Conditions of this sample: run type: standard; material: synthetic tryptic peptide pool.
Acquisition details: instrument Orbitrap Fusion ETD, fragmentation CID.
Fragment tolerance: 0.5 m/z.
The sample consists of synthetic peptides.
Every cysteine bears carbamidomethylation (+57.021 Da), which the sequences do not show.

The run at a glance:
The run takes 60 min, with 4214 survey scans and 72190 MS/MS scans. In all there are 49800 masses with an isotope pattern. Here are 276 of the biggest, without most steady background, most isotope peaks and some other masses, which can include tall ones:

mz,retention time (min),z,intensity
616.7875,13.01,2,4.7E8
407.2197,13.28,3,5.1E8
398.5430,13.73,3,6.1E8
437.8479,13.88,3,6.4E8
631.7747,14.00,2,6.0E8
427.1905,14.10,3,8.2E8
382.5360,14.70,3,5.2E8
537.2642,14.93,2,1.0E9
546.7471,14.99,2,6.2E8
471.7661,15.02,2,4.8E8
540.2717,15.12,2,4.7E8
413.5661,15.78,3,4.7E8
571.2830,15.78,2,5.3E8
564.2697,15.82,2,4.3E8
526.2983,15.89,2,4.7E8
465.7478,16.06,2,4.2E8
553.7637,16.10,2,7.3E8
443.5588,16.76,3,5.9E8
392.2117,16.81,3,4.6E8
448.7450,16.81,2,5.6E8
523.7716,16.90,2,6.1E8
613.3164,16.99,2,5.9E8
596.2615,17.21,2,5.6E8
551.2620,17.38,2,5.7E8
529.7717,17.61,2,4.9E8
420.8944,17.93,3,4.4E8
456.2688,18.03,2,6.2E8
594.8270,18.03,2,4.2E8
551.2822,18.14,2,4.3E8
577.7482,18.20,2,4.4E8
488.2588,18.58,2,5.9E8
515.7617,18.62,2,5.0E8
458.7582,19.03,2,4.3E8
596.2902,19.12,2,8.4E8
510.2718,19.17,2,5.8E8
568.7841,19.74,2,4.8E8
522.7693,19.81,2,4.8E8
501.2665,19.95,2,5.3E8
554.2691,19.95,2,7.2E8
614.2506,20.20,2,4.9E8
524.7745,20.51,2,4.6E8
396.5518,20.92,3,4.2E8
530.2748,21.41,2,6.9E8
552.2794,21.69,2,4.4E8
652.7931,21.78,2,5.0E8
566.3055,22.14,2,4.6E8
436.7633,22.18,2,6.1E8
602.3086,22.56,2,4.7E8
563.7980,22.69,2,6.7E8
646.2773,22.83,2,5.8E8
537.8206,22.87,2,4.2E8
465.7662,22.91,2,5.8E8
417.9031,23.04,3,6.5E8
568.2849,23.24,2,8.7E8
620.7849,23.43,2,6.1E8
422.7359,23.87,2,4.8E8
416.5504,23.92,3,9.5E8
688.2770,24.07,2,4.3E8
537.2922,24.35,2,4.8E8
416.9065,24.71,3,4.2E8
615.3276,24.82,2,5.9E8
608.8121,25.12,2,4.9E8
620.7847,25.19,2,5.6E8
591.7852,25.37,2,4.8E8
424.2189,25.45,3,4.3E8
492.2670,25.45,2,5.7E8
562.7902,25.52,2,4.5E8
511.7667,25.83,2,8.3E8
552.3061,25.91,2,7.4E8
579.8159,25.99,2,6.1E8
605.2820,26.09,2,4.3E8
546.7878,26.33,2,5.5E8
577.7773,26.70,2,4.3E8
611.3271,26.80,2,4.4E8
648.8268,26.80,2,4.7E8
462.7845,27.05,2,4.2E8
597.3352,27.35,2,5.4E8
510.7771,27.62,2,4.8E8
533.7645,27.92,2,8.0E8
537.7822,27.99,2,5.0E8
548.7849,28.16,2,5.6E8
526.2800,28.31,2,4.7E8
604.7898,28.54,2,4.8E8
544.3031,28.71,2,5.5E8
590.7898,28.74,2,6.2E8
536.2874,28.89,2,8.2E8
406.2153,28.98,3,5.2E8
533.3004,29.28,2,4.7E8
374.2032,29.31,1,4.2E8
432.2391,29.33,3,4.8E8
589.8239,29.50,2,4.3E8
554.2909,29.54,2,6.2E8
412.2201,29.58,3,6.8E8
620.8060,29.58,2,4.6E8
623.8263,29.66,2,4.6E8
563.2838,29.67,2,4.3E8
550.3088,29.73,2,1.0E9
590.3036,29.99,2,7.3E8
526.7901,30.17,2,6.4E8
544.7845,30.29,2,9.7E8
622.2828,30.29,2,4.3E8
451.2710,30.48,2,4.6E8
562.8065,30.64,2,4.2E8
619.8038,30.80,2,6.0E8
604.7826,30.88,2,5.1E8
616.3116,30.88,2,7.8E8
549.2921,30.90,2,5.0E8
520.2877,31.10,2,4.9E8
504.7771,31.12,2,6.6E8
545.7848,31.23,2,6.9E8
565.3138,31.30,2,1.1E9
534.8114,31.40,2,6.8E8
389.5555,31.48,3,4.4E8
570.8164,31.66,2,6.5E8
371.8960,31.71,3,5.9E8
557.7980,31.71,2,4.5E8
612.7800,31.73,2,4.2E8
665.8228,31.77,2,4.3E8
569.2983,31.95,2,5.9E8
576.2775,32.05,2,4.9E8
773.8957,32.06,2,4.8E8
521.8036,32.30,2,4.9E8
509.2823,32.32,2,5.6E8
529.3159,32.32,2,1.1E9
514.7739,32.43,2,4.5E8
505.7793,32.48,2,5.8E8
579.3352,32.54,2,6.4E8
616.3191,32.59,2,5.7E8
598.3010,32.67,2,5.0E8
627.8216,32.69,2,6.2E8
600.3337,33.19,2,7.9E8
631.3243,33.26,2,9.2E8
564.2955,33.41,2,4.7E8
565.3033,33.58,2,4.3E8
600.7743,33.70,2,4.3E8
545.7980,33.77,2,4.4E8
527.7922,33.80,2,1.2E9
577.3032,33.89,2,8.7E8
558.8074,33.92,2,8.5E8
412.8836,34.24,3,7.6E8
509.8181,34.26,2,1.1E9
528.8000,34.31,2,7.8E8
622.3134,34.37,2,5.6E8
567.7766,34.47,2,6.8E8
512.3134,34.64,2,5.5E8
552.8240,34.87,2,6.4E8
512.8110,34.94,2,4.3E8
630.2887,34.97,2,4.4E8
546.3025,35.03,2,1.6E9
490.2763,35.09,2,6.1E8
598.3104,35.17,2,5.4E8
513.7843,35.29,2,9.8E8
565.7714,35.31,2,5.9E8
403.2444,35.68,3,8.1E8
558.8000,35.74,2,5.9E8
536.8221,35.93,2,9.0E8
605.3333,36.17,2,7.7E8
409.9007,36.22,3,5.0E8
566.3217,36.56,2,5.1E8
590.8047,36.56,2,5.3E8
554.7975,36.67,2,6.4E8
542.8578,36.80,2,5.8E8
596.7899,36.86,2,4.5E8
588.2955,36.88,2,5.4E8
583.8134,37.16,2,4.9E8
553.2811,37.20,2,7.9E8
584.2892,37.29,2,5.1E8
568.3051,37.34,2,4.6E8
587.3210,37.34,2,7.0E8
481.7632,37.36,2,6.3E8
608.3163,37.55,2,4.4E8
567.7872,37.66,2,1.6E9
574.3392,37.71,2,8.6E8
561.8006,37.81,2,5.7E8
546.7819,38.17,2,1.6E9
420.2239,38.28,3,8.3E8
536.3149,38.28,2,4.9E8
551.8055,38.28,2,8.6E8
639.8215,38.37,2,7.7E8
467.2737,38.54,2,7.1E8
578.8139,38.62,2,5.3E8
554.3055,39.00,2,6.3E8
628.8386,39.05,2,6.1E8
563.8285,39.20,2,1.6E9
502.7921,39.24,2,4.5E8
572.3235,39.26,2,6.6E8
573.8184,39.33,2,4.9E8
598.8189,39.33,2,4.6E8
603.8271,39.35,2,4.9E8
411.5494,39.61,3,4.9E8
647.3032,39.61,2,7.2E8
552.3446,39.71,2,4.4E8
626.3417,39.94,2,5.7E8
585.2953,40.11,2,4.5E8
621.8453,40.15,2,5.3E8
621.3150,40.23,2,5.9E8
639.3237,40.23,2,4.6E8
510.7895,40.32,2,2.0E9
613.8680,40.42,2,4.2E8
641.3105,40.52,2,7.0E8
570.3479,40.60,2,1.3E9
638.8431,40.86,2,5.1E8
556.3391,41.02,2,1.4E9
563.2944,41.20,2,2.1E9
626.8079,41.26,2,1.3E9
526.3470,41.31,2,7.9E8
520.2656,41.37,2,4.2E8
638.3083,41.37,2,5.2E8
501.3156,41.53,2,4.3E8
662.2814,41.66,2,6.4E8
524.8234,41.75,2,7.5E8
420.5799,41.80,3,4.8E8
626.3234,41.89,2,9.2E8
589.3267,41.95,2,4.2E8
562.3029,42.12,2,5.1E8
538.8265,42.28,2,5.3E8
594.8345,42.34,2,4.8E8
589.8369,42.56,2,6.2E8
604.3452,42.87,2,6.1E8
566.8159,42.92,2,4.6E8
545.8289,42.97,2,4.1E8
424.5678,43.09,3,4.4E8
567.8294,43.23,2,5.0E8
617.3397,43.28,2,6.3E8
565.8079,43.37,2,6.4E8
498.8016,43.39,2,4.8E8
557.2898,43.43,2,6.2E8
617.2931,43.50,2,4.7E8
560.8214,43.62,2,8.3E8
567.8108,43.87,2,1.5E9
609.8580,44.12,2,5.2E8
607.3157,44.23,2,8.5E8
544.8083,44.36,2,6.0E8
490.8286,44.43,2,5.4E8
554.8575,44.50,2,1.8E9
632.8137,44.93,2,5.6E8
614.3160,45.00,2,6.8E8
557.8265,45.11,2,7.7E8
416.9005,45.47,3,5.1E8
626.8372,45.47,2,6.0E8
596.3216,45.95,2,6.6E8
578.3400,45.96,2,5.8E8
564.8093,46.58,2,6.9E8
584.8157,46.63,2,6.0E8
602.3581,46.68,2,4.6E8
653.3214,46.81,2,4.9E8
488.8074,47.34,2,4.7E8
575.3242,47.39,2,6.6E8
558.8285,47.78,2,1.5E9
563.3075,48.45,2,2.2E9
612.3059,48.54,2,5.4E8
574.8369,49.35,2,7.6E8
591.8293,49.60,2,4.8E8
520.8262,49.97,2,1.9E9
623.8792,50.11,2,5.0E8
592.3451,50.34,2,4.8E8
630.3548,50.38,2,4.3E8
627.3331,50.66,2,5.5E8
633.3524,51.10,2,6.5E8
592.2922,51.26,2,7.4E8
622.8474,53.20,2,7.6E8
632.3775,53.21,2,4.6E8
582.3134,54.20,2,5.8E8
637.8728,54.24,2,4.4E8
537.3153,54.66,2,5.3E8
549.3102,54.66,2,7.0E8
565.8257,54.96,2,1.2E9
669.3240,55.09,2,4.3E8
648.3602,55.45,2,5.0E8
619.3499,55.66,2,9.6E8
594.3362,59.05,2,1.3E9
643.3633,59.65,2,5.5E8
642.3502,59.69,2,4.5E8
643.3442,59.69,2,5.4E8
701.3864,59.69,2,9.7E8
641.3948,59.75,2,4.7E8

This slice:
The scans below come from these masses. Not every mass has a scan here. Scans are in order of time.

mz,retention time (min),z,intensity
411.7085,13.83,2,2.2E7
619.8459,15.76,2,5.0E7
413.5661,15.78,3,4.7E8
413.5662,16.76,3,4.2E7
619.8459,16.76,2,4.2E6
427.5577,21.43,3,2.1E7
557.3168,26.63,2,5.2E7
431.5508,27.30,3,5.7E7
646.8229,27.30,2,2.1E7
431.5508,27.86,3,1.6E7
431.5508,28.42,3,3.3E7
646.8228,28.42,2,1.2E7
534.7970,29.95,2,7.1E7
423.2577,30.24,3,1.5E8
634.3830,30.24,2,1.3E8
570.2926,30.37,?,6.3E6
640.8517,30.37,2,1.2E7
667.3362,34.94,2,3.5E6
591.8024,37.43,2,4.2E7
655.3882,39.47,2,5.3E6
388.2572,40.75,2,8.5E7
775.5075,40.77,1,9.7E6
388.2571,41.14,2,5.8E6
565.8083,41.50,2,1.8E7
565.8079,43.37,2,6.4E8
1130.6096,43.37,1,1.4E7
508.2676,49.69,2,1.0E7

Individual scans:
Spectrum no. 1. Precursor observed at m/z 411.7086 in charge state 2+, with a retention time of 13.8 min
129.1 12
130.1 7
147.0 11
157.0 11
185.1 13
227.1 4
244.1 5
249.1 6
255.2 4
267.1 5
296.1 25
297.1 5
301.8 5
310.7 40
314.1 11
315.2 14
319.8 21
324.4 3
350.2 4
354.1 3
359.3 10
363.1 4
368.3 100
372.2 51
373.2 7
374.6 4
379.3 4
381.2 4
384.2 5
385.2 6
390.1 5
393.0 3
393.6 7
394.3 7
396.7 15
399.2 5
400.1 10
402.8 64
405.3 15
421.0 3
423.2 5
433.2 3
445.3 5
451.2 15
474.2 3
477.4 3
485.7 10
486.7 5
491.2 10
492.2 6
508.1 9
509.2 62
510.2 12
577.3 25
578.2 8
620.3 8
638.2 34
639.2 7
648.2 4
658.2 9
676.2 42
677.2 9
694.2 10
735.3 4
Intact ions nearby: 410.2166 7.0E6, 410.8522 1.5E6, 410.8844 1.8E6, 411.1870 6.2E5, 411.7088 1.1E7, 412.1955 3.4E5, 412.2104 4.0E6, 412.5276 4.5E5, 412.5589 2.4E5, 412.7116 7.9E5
Peaks accounted for: y1 = 147.0 | y3 = 315.2 | y4 = 372.2 | y5 = 509.2 | y6 = 638.2 | y6^2 = 319.8 | y7 = 735.3 | y7^2 = 368.3 | b2 = 185.1 | b3 = 314.1 | b4 = 451.2 | b5 = 508.1 | b7 = 676.2 | y1-H2O = 129.1 | y4-H2O = 354.1 | y5-H2O = 491.2 | y6-H2O = 620.3 | y7-H2O^2 = 359.3 | b3-H2O = 296.1 | b4-H2O = 433.2 | b7-H2O = 658.2 | a2 = 157.0 | a4 = 423.2 | a7 = 648.2 | parent-H2O^2 = 402.8 | y4+i = 373.2 | y5+i = 510.2 | y6+i = 639.2 | b7+i = 677.2
Best candidate: SPEHGPAK [confident]

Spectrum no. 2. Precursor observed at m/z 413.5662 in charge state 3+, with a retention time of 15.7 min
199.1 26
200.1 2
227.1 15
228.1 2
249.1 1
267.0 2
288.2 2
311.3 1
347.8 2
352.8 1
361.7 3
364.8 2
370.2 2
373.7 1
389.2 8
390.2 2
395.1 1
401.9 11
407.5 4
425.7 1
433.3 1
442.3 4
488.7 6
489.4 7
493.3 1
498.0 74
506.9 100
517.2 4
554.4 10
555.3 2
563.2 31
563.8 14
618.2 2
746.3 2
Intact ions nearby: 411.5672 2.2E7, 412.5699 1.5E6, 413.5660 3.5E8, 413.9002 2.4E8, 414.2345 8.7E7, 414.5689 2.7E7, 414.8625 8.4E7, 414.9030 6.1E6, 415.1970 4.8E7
Peaks accounted for: y3 = 389.2 | y4 = 517.2 | y5 = 618.2 | y6 = 746.3 | y7^2 = 442.3 | y8^2 = 506.9 | y9^2 = 563.2 | b2 = 227.1 | b6^2 = 361.7 | y8-H2O^2 = 498.0 | y9-H2O^2 = 554.4 | a2 = 199.1 | parent-H2O^3 = 407.5 | y3+i = 390.2
Best candidate: IIEHQTQTLR [confident]

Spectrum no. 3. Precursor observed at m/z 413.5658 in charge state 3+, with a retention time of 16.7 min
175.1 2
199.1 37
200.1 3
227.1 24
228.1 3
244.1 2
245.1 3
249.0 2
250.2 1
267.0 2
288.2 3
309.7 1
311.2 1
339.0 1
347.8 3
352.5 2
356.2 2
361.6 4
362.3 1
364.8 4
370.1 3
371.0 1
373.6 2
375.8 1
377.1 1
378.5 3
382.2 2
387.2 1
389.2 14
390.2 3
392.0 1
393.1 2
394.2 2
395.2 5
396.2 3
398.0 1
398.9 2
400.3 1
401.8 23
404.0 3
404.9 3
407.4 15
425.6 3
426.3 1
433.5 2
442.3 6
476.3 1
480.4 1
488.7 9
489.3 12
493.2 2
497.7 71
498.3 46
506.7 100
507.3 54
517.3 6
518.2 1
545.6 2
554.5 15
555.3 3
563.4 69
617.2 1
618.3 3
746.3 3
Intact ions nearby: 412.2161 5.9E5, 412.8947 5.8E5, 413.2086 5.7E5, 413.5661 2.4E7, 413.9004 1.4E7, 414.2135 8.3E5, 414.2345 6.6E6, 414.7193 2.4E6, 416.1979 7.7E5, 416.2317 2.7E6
The same precursor as scan 2. Recurring here: scan 2's b2, y3, y4, y5, y6, y7^2, y8^2 and y9^2.
Peaks accounted for: y2 = 288.2 | y3 = 389.2 | y4 = 517.3 | y5 = 618.3 | y6 = 746.3 | y6^2 = 373.6 | y7^2 = 442.3 | y8^2 = 506.7 | y9^2 = 563.4 | b2 = 227.1 | b4 = 493.2 | y9-H2O^2 = 554.5 | a2 = 199.1 | parent-H2O^3 = 407.4 | y3+i = 390.2 | y4+i = 518.2
Best candidate: IIEHQTQTLR [confident]

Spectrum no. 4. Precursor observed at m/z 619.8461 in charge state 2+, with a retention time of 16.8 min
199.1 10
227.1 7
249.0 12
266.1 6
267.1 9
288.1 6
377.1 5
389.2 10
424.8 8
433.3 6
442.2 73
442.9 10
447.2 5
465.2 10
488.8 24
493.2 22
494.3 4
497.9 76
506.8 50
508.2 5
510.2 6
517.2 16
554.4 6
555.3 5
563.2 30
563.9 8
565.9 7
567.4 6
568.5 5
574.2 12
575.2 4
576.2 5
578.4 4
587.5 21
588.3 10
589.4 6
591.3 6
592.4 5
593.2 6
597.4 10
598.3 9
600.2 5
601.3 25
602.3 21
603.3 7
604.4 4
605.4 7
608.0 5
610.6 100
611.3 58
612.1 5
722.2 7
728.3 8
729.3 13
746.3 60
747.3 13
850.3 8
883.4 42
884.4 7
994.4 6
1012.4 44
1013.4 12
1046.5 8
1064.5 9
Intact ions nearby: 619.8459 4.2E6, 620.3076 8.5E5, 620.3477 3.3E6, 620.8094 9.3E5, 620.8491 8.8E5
Same neutral mass as scan 2, in a different charge state. The peaks in common include scan 2's b2, y3, y4, y6, y7^2, y8^2 and y9^2.
Peaks accounted for: y2 = 288.1 | y3 = 389.2 | y4 = 517.2 | y6 = 746.3 | y7 = 883.4 | y7^2 = 442.2 | y8 = 1012.4 | y8^2 = 506.8 | y9^2 = 563.2 | b2 = 227.1 | b4 = 493.2 | b6 = 722.2 | b7 = 850.3 | b9 = 1064.5 | y5-H2O = 600.2 | y5-NH3 = 601.3 | y6-H2O = 728.3 | y6-NH3 = 729.3 | y8-H2O = 994.4 | y8-H2O^2 = 497.9 | b9-H2O = 1046.5 | a2 = 199.1 | a4 = 465.2 | parent-H2O^2 = 610.6 | b4+i = 494.3 | y6+i = 747.3 | y7+i = 884.4 | y8+i = 1013.4
Best candidate: IIEHQTQTLR [confident]

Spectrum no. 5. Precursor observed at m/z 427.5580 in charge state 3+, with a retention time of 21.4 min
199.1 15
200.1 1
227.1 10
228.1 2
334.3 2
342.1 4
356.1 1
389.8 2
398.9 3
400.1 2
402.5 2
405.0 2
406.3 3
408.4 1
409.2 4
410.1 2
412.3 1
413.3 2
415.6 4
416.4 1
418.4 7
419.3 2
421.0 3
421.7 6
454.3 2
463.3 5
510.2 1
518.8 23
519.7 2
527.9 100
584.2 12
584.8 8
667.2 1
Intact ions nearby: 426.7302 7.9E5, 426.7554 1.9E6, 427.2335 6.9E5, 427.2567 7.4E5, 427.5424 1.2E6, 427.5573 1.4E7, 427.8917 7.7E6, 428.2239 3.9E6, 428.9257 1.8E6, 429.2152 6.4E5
Peaks accounted for: y6^2 = 398.9 | y7^2 = 463.3 | y8^2 = 527.9 | y9^2 = 584.2 | b2 = 227.1 | y8-H2O^2 = 518.8 | a2 = 199.1 | parent-H2O^3 = 421.7
Best candidate: LLEEENHQLR [confident]

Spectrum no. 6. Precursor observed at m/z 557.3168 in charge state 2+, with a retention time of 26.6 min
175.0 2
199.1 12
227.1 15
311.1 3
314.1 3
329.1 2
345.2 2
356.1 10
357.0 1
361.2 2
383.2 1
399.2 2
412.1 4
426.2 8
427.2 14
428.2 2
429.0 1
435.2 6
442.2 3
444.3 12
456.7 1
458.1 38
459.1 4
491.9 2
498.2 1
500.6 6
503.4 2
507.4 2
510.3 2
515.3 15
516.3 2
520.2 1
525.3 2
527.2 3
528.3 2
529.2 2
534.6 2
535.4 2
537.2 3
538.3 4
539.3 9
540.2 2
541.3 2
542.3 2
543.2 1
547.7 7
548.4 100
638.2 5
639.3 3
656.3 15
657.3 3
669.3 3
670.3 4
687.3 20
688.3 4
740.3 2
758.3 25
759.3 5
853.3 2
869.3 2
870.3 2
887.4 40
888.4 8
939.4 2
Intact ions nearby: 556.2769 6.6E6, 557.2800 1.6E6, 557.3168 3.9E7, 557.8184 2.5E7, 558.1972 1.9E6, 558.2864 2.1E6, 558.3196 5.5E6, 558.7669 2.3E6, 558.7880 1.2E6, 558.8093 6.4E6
Peaks accounted for: y1 = 175.0 | y3 = 361.2 | y4 = 458.1 | y6 = 687.3 | y7 = 758.3 | y8 = 887.4 | y8^2 = 444.3 | b2 = 227.1 | b3 = 356.1 | b4 = 427.2 | b6 = 656.3 | b9 = 939.4 | y5-H2O = 541.3 | y6-H2O = 669.3 | y6-NH3 = 670.3 | y8-H2O = 869.3 | b5-H2O = 537.2 | b5-NH3 = 538.3 | b6-H2O = 638.2 | a2 = 199.1 | a5 = 527.2 | parent-H2O^2 = 548.4 | b3+i = 357.0 | b4+i = 428.2 | y4+i = 459.1 | b6+i = 657.3 | y6+i = 688.3 | y7+i = 759.3 | y8+i = 888.4
Best candidate: LLEAQTPSVR [confident]

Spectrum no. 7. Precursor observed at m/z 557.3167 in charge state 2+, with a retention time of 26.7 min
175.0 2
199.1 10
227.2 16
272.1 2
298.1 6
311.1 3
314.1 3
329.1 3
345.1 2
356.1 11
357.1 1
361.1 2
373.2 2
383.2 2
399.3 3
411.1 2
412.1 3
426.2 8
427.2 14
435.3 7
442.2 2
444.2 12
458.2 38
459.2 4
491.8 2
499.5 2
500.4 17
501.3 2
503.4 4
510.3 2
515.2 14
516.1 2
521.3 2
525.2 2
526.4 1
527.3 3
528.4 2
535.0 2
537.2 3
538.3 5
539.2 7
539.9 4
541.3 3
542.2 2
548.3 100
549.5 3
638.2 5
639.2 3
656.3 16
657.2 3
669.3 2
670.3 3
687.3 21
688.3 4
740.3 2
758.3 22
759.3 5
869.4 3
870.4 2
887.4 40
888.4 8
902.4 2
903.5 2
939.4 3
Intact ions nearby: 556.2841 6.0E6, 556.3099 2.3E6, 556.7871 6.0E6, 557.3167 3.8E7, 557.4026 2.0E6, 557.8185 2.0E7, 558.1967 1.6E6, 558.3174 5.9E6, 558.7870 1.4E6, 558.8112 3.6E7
The same precursor as scan 6 and at about the same time. The peaks in common include that scan's b9, y1, y3, y4, y6, y7, y8 and y8^2.
Peaks accounted for: y1 = 175.0 | y3 = 361.1 | y4 = 458.2 | y6 = 687.3 | y7 = 758.3 | y8 = 887.4 | y8^2 = 444.2 | b2 = 227.2 | b3 = 356.1 | b4 = 427.2 | b6 = 656.3 | b9 = 939.4 | y5-H2O = 541.3 | y6-H2O = 669.3 | y6-NH3 = 670.3 | y8-H2O = 869.4 | b5-H2O = 537.2 | b6-H2O = 638.2 | a2 = 199.1 | a5 = 527.3 | parent-H2O^2 = 548.3 | b3+i = 357.1 | y4+i = 459.2 | b6+i = 657.2 | y6+i = 688.3 | y7+i = 759.3 | y8+i = 888.4
Best candidate: LLEAQTPSVR [confident]

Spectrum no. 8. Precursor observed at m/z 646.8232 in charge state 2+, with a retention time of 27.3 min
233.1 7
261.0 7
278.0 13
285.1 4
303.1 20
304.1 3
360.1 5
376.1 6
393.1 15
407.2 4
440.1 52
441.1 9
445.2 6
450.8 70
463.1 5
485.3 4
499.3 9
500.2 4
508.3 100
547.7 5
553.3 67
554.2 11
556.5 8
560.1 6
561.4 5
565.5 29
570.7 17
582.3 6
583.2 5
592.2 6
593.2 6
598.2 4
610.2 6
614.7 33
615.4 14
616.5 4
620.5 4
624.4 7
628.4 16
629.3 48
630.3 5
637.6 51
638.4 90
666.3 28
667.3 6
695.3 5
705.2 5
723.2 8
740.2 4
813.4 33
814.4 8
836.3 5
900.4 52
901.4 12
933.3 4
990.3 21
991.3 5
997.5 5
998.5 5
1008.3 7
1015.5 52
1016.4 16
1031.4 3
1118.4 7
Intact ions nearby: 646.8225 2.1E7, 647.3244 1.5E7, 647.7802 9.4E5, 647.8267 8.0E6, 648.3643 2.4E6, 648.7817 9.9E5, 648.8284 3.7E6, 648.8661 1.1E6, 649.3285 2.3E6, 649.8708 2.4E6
Peaks accounted for: y2 = 303.1 | y3 = 440.1 | y4 = 553.3 | y5 = 666.3 | y6 = 813.4 | y6^2 = 407.2 | y7 = 900.4 | y7^2 = 450.8 | y8 = 1015.5 | y8^2 = 508.3 | y9^2 = 565.5 | b2 = 278.0 | b3 = 393.1 | b6 = 740.2 | b8 = 990.3 | b9 = 1118.4 | y2-H2O = 285.1 | y8-H2O = 997.5 | y8-H2O^2 = 499.3 | b2-NH3 = 261.0 | b3-NH3 = 376.1 | b4-NH3 = 463.1 | b5-NH3 = 610.2 | b6-NH3 = 723.2 | b7-NH3 = 836.3 | parent-H2O^2 = 637.6 | y3+i = 441.1 | y4+i = 554.2 | y5+i = 667.3 | y6+i = 814.4 | y7+i = 901.4 | b8+i = 991.3 | y8+i = 1016.4
Best candidate: YNN(+0.98)SFILHQR [confident]

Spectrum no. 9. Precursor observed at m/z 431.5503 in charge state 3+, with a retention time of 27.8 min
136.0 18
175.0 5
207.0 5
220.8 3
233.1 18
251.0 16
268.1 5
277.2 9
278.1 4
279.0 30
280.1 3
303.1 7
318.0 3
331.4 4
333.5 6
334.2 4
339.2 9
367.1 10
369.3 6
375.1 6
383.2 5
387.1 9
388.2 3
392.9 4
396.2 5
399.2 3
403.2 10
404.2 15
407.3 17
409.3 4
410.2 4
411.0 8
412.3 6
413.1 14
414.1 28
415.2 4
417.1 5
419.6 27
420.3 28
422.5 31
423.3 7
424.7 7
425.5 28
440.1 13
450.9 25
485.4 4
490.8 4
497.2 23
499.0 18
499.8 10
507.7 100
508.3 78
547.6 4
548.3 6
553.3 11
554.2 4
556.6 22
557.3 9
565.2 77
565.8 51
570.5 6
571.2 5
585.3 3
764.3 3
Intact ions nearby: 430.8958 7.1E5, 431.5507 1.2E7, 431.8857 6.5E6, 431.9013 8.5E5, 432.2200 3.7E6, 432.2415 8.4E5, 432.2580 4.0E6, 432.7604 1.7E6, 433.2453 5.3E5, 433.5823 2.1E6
The same neutral mass as scan 8, in a different charge state. A modification may sit on another residue here, which would move the fragments between the two sites. Recurring here: that scan's y2, y3, y4, y6^2, y7^2 and y9^2.
Peaks accounted for: y1 = 175.0 | y2 = 303.1 | y3 = 440.1 | y4 = 553.3 | y4^2 = 277.2 | y6^2 = 407.3 | y7^2 = 450.9 | y8^2 = 507.7 | y9^2 = 565.2 | b2 = 279.0 | b3-H2O = 375.1 | a2 = 251.0 | parent-H2O^3 = 425.5 | Y immonium = 136.0 | y4+i = 554.2
Best candidate: YN(+0.98)NSFILHQR [likely]; or YNN(+0.98)SFILHQR [unlikely]
The peaks do not settle the modification site.

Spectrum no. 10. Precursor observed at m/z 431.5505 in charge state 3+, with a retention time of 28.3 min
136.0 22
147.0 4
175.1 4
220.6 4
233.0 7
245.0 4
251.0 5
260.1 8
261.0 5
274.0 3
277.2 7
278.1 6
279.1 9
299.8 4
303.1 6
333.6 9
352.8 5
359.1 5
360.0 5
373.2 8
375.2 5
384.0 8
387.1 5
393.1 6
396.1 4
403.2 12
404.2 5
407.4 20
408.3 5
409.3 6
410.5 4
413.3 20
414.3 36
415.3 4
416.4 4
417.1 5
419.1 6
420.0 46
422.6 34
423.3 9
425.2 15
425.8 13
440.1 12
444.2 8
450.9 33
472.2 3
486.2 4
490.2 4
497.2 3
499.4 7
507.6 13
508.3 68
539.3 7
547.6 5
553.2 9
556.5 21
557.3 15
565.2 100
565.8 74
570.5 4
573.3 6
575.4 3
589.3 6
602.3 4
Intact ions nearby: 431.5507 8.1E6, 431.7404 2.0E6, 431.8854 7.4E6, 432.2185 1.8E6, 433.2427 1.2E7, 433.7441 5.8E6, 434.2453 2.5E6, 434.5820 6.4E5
Same neutral mass as scan 8, in a different charge state. Recurring here: scan 8's b3, y2, y3, y4, y6^2, y7^2, y8^2 and y9^2.
Peaks accounted for: y1 = 175.1 | y2 = 303.1 | y3 = 440.1 | y4 = 553.2 | y6^2 = 407.4 | y7^2 = 450.9 | y8^2 = 508.3 | y9^2 = 565.2 | b3 = 393.1 | y3-NH3 = 423.3 | parent-H2O^3 = 425.8 | Y immonium = 136.0
Best candidate: YNN(+0.98)SFILHQR [probable]; or YN(+0.98)NSFILHQR [unlikely]
The peaks do not settle the modification site.

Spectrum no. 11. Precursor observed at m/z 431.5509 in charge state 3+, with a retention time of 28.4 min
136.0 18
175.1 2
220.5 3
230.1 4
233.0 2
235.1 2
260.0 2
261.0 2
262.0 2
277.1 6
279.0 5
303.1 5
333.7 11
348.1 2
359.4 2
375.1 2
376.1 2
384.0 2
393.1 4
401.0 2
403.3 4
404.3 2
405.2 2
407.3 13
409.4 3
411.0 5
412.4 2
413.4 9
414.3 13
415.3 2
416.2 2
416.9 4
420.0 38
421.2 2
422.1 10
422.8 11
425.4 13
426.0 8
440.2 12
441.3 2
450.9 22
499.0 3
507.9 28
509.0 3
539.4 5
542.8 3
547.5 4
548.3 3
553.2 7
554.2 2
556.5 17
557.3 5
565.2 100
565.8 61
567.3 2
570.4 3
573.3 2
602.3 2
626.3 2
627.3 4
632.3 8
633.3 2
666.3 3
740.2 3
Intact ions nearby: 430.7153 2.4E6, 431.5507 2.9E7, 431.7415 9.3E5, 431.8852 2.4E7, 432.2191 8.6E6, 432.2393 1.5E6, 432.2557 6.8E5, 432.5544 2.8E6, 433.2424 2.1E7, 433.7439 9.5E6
Same neutral mass as scan 8, at another charge. A modification may sit on another residue here, which would move the fragments between the two sites. Shared peaks include that scan's y2, y3, y4, y5, y6^2, y7^2, y8^2 and y9^2.
Peaks accounted for: y2 = 303.1 | y3 = 440.2 | y4 = 553.2 | y4^2 = 277.1 | y5 = 666.3 | y5^2 = 333.7 | y6^2 = 407.3 | y7^2 = 450.9 | y8^2 = 507.9 | y9^2 = 565.2 | b2 = 279.0 | b3 = 393.1 | b5 = 627.3 | b6 = 740.2 | y3-H2O = 422.1 | parent-H2O^3 = 425.4 | Y immonium = 136.0 | y3+i = 441.3 | y4+i = 554.2
Best candidate: YN(+0.98)NSFILHQR [probable]; or YNN(+0.98)SFILHQR [unlikely]
The peaks do not settle the modification site.

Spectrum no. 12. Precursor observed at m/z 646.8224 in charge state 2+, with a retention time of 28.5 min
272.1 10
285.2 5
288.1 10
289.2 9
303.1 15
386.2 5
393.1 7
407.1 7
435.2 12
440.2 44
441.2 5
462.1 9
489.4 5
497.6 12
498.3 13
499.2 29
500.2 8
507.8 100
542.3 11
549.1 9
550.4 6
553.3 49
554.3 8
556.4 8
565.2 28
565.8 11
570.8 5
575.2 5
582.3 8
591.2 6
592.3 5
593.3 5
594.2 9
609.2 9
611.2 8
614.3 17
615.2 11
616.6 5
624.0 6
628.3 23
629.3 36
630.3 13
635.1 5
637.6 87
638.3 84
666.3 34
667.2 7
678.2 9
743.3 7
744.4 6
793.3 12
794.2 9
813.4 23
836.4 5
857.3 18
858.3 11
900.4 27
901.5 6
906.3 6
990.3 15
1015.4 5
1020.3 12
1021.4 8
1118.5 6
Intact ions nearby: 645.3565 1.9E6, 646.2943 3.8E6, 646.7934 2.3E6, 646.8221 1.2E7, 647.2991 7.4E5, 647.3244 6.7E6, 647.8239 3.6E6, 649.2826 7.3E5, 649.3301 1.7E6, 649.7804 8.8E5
The same neutral mass as scan 10, in a different charge state and at about the same time. A modification may sit on another residue here, which would move the fragments between the two sites. Recurring here: scan 10's b3, y2, y3, y4, y6^2, y8^2 and y9^2.
Peaks accounted for: y2 = 303.1 | y3 = 440.2 | y4 = 553.3 | y5 = 666.3 | y6 = 813.4 | y6^2 = 407.1 | y7 = 900.4 | y8^2 = 507.8 | y9^2 = 565.2 | b3 = 393.1 | b8 = 990.3 | b9 = 1118.5 | y9-H2O^2 = 556.4 | b4-H2O = 462.1 | b5-H2O = 609.2 | b7-NH3 = 836.4 | parent-H2O^2 = 637.6 | y3+i = 441.2 | y4+i = 554.3 | y5+i = 667.2 | y7+i = 901.5
Best candidate: YN(+0.98)NSFILHQR [likely]; or YNN(+0.98)SFILHQR [unlikely]
The peaks do not settle the modification site.

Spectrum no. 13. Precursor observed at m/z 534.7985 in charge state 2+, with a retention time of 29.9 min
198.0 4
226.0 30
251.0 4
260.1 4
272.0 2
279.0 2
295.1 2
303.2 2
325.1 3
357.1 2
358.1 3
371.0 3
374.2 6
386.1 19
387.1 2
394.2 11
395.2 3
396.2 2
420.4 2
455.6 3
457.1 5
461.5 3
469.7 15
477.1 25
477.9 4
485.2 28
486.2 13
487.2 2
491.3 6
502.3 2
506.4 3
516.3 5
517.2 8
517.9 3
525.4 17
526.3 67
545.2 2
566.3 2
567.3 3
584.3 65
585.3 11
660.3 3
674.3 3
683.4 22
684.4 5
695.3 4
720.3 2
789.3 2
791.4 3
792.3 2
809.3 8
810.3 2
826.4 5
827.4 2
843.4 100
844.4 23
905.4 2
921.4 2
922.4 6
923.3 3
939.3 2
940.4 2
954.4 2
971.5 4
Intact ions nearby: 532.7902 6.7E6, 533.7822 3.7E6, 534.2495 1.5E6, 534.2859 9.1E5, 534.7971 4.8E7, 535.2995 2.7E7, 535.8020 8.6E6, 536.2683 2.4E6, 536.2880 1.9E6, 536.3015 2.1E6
Peaks accounted for: y2 = 260.1 | y3 = 374.2 | y5 = 584.3 | y6 = 683.4 | y7 = 843.4 | y8 = 971.5 | b2 = 226.0 | b3 = 386.1 | b4 = 485.2 | b6 = 695.3 | b7 = 809.3 | b8 = 922.4 | y3-NH3 = 357.1 | y5-NH3 = 567.3 | y7-NH3 = 826.4 | y8-NH3 = 954.4 | b7-H2O = 791.4 | b8-NH3 = 905.4 | a2 = 198.0 | a3 = 358.1 | b3+i = 387.1 | y5+i = 585.3 | y6+i = 684.4 | b7+i = 810.3 | y7-NH3+i = 827.4 | y7+i = 844.4 | b8+i = 923.3
Best candidate: PQCVPINLK [confident]

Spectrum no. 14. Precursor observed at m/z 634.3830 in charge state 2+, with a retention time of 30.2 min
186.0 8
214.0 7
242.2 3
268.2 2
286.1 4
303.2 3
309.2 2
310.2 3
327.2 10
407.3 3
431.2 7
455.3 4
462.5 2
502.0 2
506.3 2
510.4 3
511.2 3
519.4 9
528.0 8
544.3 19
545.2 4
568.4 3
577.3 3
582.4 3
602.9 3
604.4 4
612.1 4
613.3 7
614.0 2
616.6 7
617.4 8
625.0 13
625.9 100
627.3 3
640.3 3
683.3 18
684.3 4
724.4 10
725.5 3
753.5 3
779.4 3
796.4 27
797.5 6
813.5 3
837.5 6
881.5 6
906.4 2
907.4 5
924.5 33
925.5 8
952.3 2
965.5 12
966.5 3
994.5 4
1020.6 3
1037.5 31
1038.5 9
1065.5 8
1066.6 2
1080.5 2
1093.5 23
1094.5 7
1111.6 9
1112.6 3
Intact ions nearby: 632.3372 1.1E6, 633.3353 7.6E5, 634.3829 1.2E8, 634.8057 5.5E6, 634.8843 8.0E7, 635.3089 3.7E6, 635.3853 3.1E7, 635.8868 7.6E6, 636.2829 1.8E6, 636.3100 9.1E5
Peaks accounted for: y2 = 303.2 | y3 = 431.2 | y4 = 544.3 | y6 = 813.5 | y6^2 = 407.3 | y8^2 = 528.0 | y9^2 = 577.3 | b2 = 214.0 | b3 = 327.2 | b4 = 455.3 | b5 = 568.4 | b6 = 724.4 | b7 = 837.5 | b8 = 965.5 | b9 = 1093.5 | y2-NH3 = 286.1 | y5-NH3 = 683.3 | y6-NH3 = 796.4 | y7-NH3 = 924.5 | y8-NH3 = 1037.5 | b3-H2O = 309.2 | b3-NH3 = 310.2 | a2 = 186.0 | a9 = 1065.5 | parent-H2O^2 = 625.9 | y4+i = 545.2 | y5-NH3+i = 684.3 | b6+i = 725.5 | y6-NH3+i = 797.5 | y7-NH3+i = 925.5 | b8+i = 966.5 | y8-NH3+i = 1038.5 | b9+i = 1094.5
Best candidate: NVLQLRLQQR [confident]

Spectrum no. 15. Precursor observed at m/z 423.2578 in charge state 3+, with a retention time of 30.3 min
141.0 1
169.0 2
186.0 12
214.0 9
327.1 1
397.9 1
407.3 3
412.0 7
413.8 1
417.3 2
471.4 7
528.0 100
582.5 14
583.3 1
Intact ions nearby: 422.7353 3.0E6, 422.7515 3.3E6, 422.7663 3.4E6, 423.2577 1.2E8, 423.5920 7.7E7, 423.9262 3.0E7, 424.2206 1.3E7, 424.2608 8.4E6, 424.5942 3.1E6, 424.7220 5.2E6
Same neutral mass as scan 14, at another charge and at about the same time. The peaks in common include scan 14's b2, y6^2 and y8^2.
Peaks accounted for: y6^2 = 407.3 | y7^2 = 471.4 | y8^2 = 528.0 | b2 = 214.0 | a2 = 186.0
Best candidate: NVLQLRLQQR [probable]

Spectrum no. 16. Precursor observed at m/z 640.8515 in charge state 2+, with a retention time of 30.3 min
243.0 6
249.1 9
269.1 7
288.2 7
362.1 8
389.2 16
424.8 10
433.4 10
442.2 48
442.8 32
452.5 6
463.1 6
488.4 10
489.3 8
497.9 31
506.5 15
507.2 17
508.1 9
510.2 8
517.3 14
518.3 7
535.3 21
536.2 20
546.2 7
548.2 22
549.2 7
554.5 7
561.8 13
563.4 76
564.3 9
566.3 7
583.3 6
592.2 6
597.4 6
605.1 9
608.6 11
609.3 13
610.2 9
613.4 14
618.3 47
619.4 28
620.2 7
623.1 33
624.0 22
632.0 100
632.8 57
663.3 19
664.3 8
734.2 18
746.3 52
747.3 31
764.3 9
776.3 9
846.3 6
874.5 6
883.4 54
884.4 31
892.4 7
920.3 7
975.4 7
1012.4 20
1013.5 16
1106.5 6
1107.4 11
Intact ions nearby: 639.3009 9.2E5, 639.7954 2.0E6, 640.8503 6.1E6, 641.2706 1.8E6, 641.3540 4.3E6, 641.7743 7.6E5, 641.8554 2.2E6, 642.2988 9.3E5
Compared with scan 4, this peptide measures about 42.01 Da heavier. Recurring here: scan 4's y2, y3, y6, y7, y7^2, y8 and y9^2. Shifted by that mass: that scan's b2 to 269.1, b4 to 535.3, b6 to 764.3, b7 to 892.4, b9 to 1106.5.
Peaks accounted for: y2 = 288.2 | y3 = 389.2 | y5 = 618.3 | y6 = 746.3 | y7 = 883.4 | y7^2 = 442.2 | y8 = 1012.4 | y9^2 = 563.4 | b2 = 269.1 | b4 = 535.3 | b5 = 663.3 | b6 = 764.3 | b7 = 892.4 | b9 = 1106.5 | b7-H2O = 874.5 | b8-H2O = 975.4 | a4 or y8^2 = 507.2 | y4 or b4-H2O = 517.3 | parent-H2O^2 = 632.0 | b5+i = 664.3 | y6+i = 747.3 | y7+i = 884.4 | y8+i = 1013.5
Best candidate: (+42.01)-IIEHQTQTLR [probable]

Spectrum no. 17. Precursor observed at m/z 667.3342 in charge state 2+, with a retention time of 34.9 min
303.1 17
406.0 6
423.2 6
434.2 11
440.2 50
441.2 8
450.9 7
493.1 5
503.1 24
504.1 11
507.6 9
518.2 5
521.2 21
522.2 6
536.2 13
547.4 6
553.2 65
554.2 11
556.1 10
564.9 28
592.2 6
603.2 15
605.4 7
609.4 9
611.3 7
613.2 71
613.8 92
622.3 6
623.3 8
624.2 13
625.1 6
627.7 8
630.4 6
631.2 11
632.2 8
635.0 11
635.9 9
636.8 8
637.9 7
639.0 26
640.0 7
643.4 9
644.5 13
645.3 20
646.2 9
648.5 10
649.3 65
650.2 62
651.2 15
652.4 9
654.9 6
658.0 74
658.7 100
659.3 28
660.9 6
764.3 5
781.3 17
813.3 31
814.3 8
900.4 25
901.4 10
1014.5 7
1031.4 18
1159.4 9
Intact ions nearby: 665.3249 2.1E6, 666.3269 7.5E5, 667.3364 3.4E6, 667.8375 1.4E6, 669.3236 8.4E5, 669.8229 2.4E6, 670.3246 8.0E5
Compared with scan 8, the neutral mass is about 41.02 Da heavier. The peaks in common include that scan's y2, y3, y4, y6, y7 and y7^2. Moved by the same mass: that scan's b3 to 434.2, b6 to 781.3, b8 to 1031.4, b9 to 1159.4.
Peaks accounted for: y2 = 303.1 | y3 = 440.2 | y4 = 553.2 | y6 = 813.3 | y7 = 900.4 | y7^2 = 450.9 | y9^2 = 564.9 | b3 = 434.2 | b4 = 521.2 | b6 = 781.3 | b8 = 1031.4 | b9 = 1159.4 | y3-NH3 = 423.2 | y4-NH3 = 536.2 | y5-NH3 = 649.3 | b4-H2O = 503.1 | b6-NH3 = 764.3 | a3 = 406.0 | a4 = 493.1 | parent-H2O^2 = 658.7 | y3+i = 441.2 | b4+i = 522.2 | y4+i = 554.2 | y6+i = 814.3 | y7+i = 901.4
Best candidate: (+42.01)-YNNSFILHQR [probable]

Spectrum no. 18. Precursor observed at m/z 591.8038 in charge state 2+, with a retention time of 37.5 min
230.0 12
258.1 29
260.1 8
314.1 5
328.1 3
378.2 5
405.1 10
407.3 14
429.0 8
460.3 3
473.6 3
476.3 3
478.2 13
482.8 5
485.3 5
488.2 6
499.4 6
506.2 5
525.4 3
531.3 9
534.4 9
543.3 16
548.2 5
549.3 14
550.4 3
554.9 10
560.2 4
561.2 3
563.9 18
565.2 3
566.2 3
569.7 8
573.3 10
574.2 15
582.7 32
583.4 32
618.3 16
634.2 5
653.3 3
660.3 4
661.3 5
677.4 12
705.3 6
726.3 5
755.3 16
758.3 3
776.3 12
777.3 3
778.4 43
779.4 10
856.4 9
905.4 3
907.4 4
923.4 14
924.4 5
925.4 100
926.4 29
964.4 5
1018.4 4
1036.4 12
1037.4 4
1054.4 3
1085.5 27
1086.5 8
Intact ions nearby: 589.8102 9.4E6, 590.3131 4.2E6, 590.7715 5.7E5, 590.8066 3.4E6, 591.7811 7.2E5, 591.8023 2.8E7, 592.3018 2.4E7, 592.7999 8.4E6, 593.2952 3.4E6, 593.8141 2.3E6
Peaks accounted for: y2 = 260.1 | y3 = 407.3 | y5 = 549.3 | y6 = 677.4 | y7 = 778.4 | y8 = 925.4 | y9 = 1085.5 | y9^2 = 543.3 | b2 = 258.1 | b3 = 405.1 | b4 = 506.2 | b5 = 634.2 | b6 = 705.3 | b7 = 776.3 | b8 = 923.4 | b9 = 1036.4 | y4-H2O = 460.3 | y5-H2O = 531.3 | y6-NH3 = 660.3 | y9-H2O^2 = 534.4 | b4-H2O = 488.2 | b7-H2O = 758.3 | b8-H2O = 905.4 | b9-H2O = 1018.4 | a2 = 230.0 | y4 or a4 = 478.2 | parent-H2O^2 = 582.7 | y5+i = 550.4 | b7+i = 777.3 | y7+i = 779.4 | b8+i = 924.4 | y8+i = 926.4 | b9+i = 1037.4 | y9+i = 1086.5
Best candidate: PCFTQAAFLK [confident]

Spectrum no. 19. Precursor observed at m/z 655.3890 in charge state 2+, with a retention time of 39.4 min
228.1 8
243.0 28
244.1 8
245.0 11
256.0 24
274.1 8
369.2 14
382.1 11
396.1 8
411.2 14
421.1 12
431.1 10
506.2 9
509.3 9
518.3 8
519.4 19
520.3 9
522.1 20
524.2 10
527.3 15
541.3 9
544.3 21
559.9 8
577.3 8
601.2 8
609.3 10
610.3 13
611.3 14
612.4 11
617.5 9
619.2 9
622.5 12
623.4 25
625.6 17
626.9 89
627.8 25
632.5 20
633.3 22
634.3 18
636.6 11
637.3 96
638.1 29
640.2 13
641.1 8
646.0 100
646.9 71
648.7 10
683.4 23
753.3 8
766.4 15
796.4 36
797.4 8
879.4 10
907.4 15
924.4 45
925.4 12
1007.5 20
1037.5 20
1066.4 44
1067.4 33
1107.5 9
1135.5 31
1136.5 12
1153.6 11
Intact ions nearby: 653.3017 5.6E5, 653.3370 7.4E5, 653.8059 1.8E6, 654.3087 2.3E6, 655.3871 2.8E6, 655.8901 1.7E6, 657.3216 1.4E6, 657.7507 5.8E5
Against scan 14, the neutral mass is about 42.01 Da heavier. Shared peaks include that scan's y3, y4 and y9^2. Moved by the same mass: that scan's b2 to 256.0, b3 to 369.2, b5 to 610.3, b6 to 766.4, b7 to 879.4.
Peaks accounted for: y3 = 431.1 | y4 = 544.3 | y9 = 1153.6 | y9^2 = 577.3 | b2 = 256.0 | b3 = 369.2 | b5 = 610.3 | b6 = 766.4 | b7 = 879.4 | b8 = 1007.5 | b9 = 1135.5 | y6-NH3 = 796.4 | y7-NH3 = 924.4 | a2 = 228.1 | parent-H2O^2 = 646.0 | y6-NH3+i = 797.4 | y7-NH3+i = 925.4 | b9+i = 1136.5
Best candidate: (+42.01)-NVLQLRLQQR [probable]

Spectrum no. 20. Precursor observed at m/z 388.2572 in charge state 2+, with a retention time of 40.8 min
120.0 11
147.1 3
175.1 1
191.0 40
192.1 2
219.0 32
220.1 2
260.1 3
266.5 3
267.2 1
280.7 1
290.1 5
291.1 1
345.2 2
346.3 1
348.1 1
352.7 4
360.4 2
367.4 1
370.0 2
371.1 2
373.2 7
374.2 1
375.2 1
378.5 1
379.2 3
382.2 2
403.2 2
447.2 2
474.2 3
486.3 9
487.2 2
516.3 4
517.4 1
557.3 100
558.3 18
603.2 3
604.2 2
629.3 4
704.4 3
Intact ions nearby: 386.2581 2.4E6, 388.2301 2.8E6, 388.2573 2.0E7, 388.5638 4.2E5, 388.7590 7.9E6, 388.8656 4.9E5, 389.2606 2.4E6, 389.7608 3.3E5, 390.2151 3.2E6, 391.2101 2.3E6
Peaks accounted for: y1 = 147.1 | y2 = 260.1 | y3 = 373.2 | y4 = 486.3 | y5 = 557.3 | b2 = 219.0 | b3 = 290.1 | b4 = 403.2 | b5 = 516.3 | b6 = 629.3 | a2 = 191.0 | parent-H2O^2 = 379.2 | y3+i = 374.2 | y4+i = 487.2 | b5+i = 517.4 | y5+i = 558.3
Best candidate: FAALLIK [confident]

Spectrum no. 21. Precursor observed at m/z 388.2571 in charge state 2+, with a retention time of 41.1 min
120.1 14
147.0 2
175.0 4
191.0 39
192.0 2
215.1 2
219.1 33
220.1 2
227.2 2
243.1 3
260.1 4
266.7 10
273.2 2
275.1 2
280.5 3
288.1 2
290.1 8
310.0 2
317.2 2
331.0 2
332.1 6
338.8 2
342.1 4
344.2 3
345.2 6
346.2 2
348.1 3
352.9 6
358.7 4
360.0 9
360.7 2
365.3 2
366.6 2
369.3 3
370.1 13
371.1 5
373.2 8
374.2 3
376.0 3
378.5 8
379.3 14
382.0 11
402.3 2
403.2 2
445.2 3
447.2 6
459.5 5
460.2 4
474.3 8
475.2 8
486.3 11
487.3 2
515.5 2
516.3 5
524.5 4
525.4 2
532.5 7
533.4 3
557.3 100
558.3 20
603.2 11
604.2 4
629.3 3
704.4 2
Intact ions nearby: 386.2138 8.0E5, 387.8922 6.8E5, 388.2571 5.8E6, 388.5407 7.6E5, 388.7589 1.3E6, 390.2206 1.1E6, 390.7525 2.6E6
The same precursor as scan 20 and at about the same time. Recurring here: scan 20's b4, b5, b6, y1, y2, y3, y4 and y5.
Peaks accounted for: y1 = 147.0 | y2 = 260.1 | y3 = 373.2 | y4 = 486.3 | y5 = 557.3 | b2 = 219.1 | b3 = 290.1 | b4 = 403.2 | b5 = 516.3 | b6 = 629.3 | y2-NH3 = 243.1 | a2 = 191.0 | parent-H2O^2 = 379.3 | y3+i = 374.2 | y4+i = 487.3 | y5+i = 558.3
Best candidate: FAALLIK [probable]

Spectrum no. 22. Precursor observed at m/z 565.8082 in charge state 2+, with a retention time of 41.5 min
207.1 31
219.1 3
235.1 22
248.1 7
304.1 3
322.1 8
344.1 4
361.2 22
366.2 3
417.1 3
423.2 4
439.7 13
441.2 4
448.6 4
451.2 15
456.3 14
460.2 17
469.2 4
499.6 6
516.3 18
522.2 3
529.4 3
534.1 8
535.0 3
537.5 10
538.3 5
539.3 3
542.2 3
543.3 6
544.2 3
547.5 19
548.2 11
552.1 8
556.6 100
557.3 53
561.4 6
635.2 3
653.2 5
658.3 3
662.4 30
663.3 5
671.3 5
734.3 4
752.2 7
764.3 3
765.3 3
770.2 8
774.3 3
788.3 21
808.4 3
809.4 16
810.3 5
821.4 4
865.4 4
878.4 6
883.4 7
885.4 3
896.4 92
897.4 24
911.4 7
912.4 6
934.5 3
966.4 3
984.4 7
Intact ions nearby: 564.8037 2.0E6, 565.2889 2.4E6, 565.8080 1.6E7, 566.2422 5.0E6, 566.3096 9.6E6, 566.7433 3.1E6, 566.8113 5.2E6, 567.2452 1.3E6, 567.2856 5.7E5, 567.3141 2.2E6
Peaks accounted for: y2 = 248.1 | y3 = 361.2 | y4 = 460.2 | y5 = 561.4 | y6 = 662.4 | y7 = 809.4 | y8 = 896.4 | y9^2 = 522.2 | b2 = 235.1 | b3 = 322.1 | b4 = 469.2 | b6 = 671.3 | b7 = 770.2 | b8 = 883.4 | b9 = 984.4 | y5-H2O = 543.3 | y8-H2O = 878.4 | y8-H2O^2 = 439.7 | b3-H2O = 304.1 | b4-H2O = 451.2 | b5-H2O = 552.1 | b6-H2O = 653.2 | b7-H2O = 752.2 | b8-H2O = 865.4 | b9-H2O = 966.4 | a2 = 207.1 | a4 = 441.2 | a5 = 542.2 | parent-H2O^2 = 556.6 | y6+i = 663.3 | y7+i = 810.3 | y8+i = 897.4
Best candidate: SFSFTTVLTK [confident]

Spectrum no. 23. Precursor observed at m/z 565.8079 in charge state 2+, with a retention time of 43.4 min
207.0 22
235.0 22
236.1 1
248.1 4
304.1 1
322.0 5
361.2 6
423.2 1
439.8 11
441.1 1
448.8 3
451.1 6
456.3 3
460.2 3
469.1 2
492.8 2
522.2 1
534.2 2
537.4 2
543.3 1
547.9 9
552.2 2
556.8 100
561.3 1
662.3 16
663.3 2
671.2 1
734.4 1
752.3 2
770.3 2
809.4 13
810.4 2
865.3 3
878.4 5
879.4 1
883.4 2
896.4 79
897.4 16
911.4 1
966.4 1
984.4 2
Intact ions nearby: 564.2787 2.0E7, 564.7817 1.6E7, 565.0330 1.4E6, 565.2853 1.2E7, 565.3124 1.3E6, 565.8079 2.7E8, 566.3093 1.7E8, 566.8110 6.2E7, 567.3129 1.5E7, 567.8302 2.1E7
Same precursor as scan 22, but 2 min later. The peaks in common include that scan's b8, b9, y2, y3, y4, y6, y7 and y8.
Peaks accounted for: y2 = 248.1 | y3 = 361.2 | y4 = 460.2 | y6 = 662.3 | y7 = 809.4 | y8 = 896.4 | y8^2 = 448.8 | b2 = 235.0 | b3 = 322.0 | b4 = 469.1 | b6 = 671.2 | b7 = 770.3 | b8 = 883.4 | b9 = 984.4 | y8-H2O = 878.4 | y8-H2O^2 = 439.8 | b3-H2O = 304.1 | b4-H2O = 451.1 | b5-H2O = 552.2 | b7-H2O = 752.3 | b8-H2O = 865.3 | b9-H2O = 966.4 | a2 = 207.0 | parent-H2O^2 = 556.8 | y6+i = 663.3 | y7+i = 810.4 | y8+i = 897.4
Best candidate: SFSFTTVLTK [confident]

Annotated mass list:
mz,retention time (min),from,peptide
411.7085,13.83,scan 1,SPEHGPAK
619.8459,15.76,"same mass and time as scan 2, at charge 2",IIEHQTQTLR
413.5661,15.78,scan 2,IIEHQTQTLR
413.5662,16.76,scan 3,IIEHQTQTLR
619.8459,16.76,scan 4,IIEHQTQTLR
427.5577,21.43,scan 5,LLEEENHQLR
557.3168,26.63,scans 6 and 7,LLEAQTPSVR
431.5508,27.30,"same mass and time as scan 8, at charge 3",YNN(+0.98)SFILHQR
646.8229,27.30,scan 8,YNN(+0.98)SFILHQR
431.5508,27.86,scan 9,YN(+0.98)NSFILHQR (site uncertain)
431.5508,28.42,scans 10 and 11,YNN(+0.98)SFILHQR (site uncertain)
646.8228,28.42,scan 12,YN(+0.98)NSFILHQR (site uncertain)
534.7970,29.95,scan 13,PQCVPINLK
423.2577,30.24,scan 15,NVLQLRLQQR
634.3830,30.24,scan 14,NVLQLRLQQR
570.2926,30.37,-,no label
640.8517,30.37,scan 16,(+42.01)-IIEHQTQTLR
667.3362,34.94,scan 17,(+42.01)-YNNSFILHQR
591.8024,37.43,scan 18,PCFTQAAFLK
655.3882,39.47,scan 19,(+42.01)-NVLQLRLQQR
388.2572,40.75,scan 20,FAALLIK
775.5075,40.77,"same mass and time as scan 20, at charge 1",FAALLIK
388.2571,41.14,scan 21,FAALLIK
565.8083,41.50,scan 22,SFSFTTVLTK
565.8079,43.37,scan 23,SFSFTTVLTK
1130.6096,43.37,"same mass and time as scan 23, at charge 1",SFSFTTVLTK
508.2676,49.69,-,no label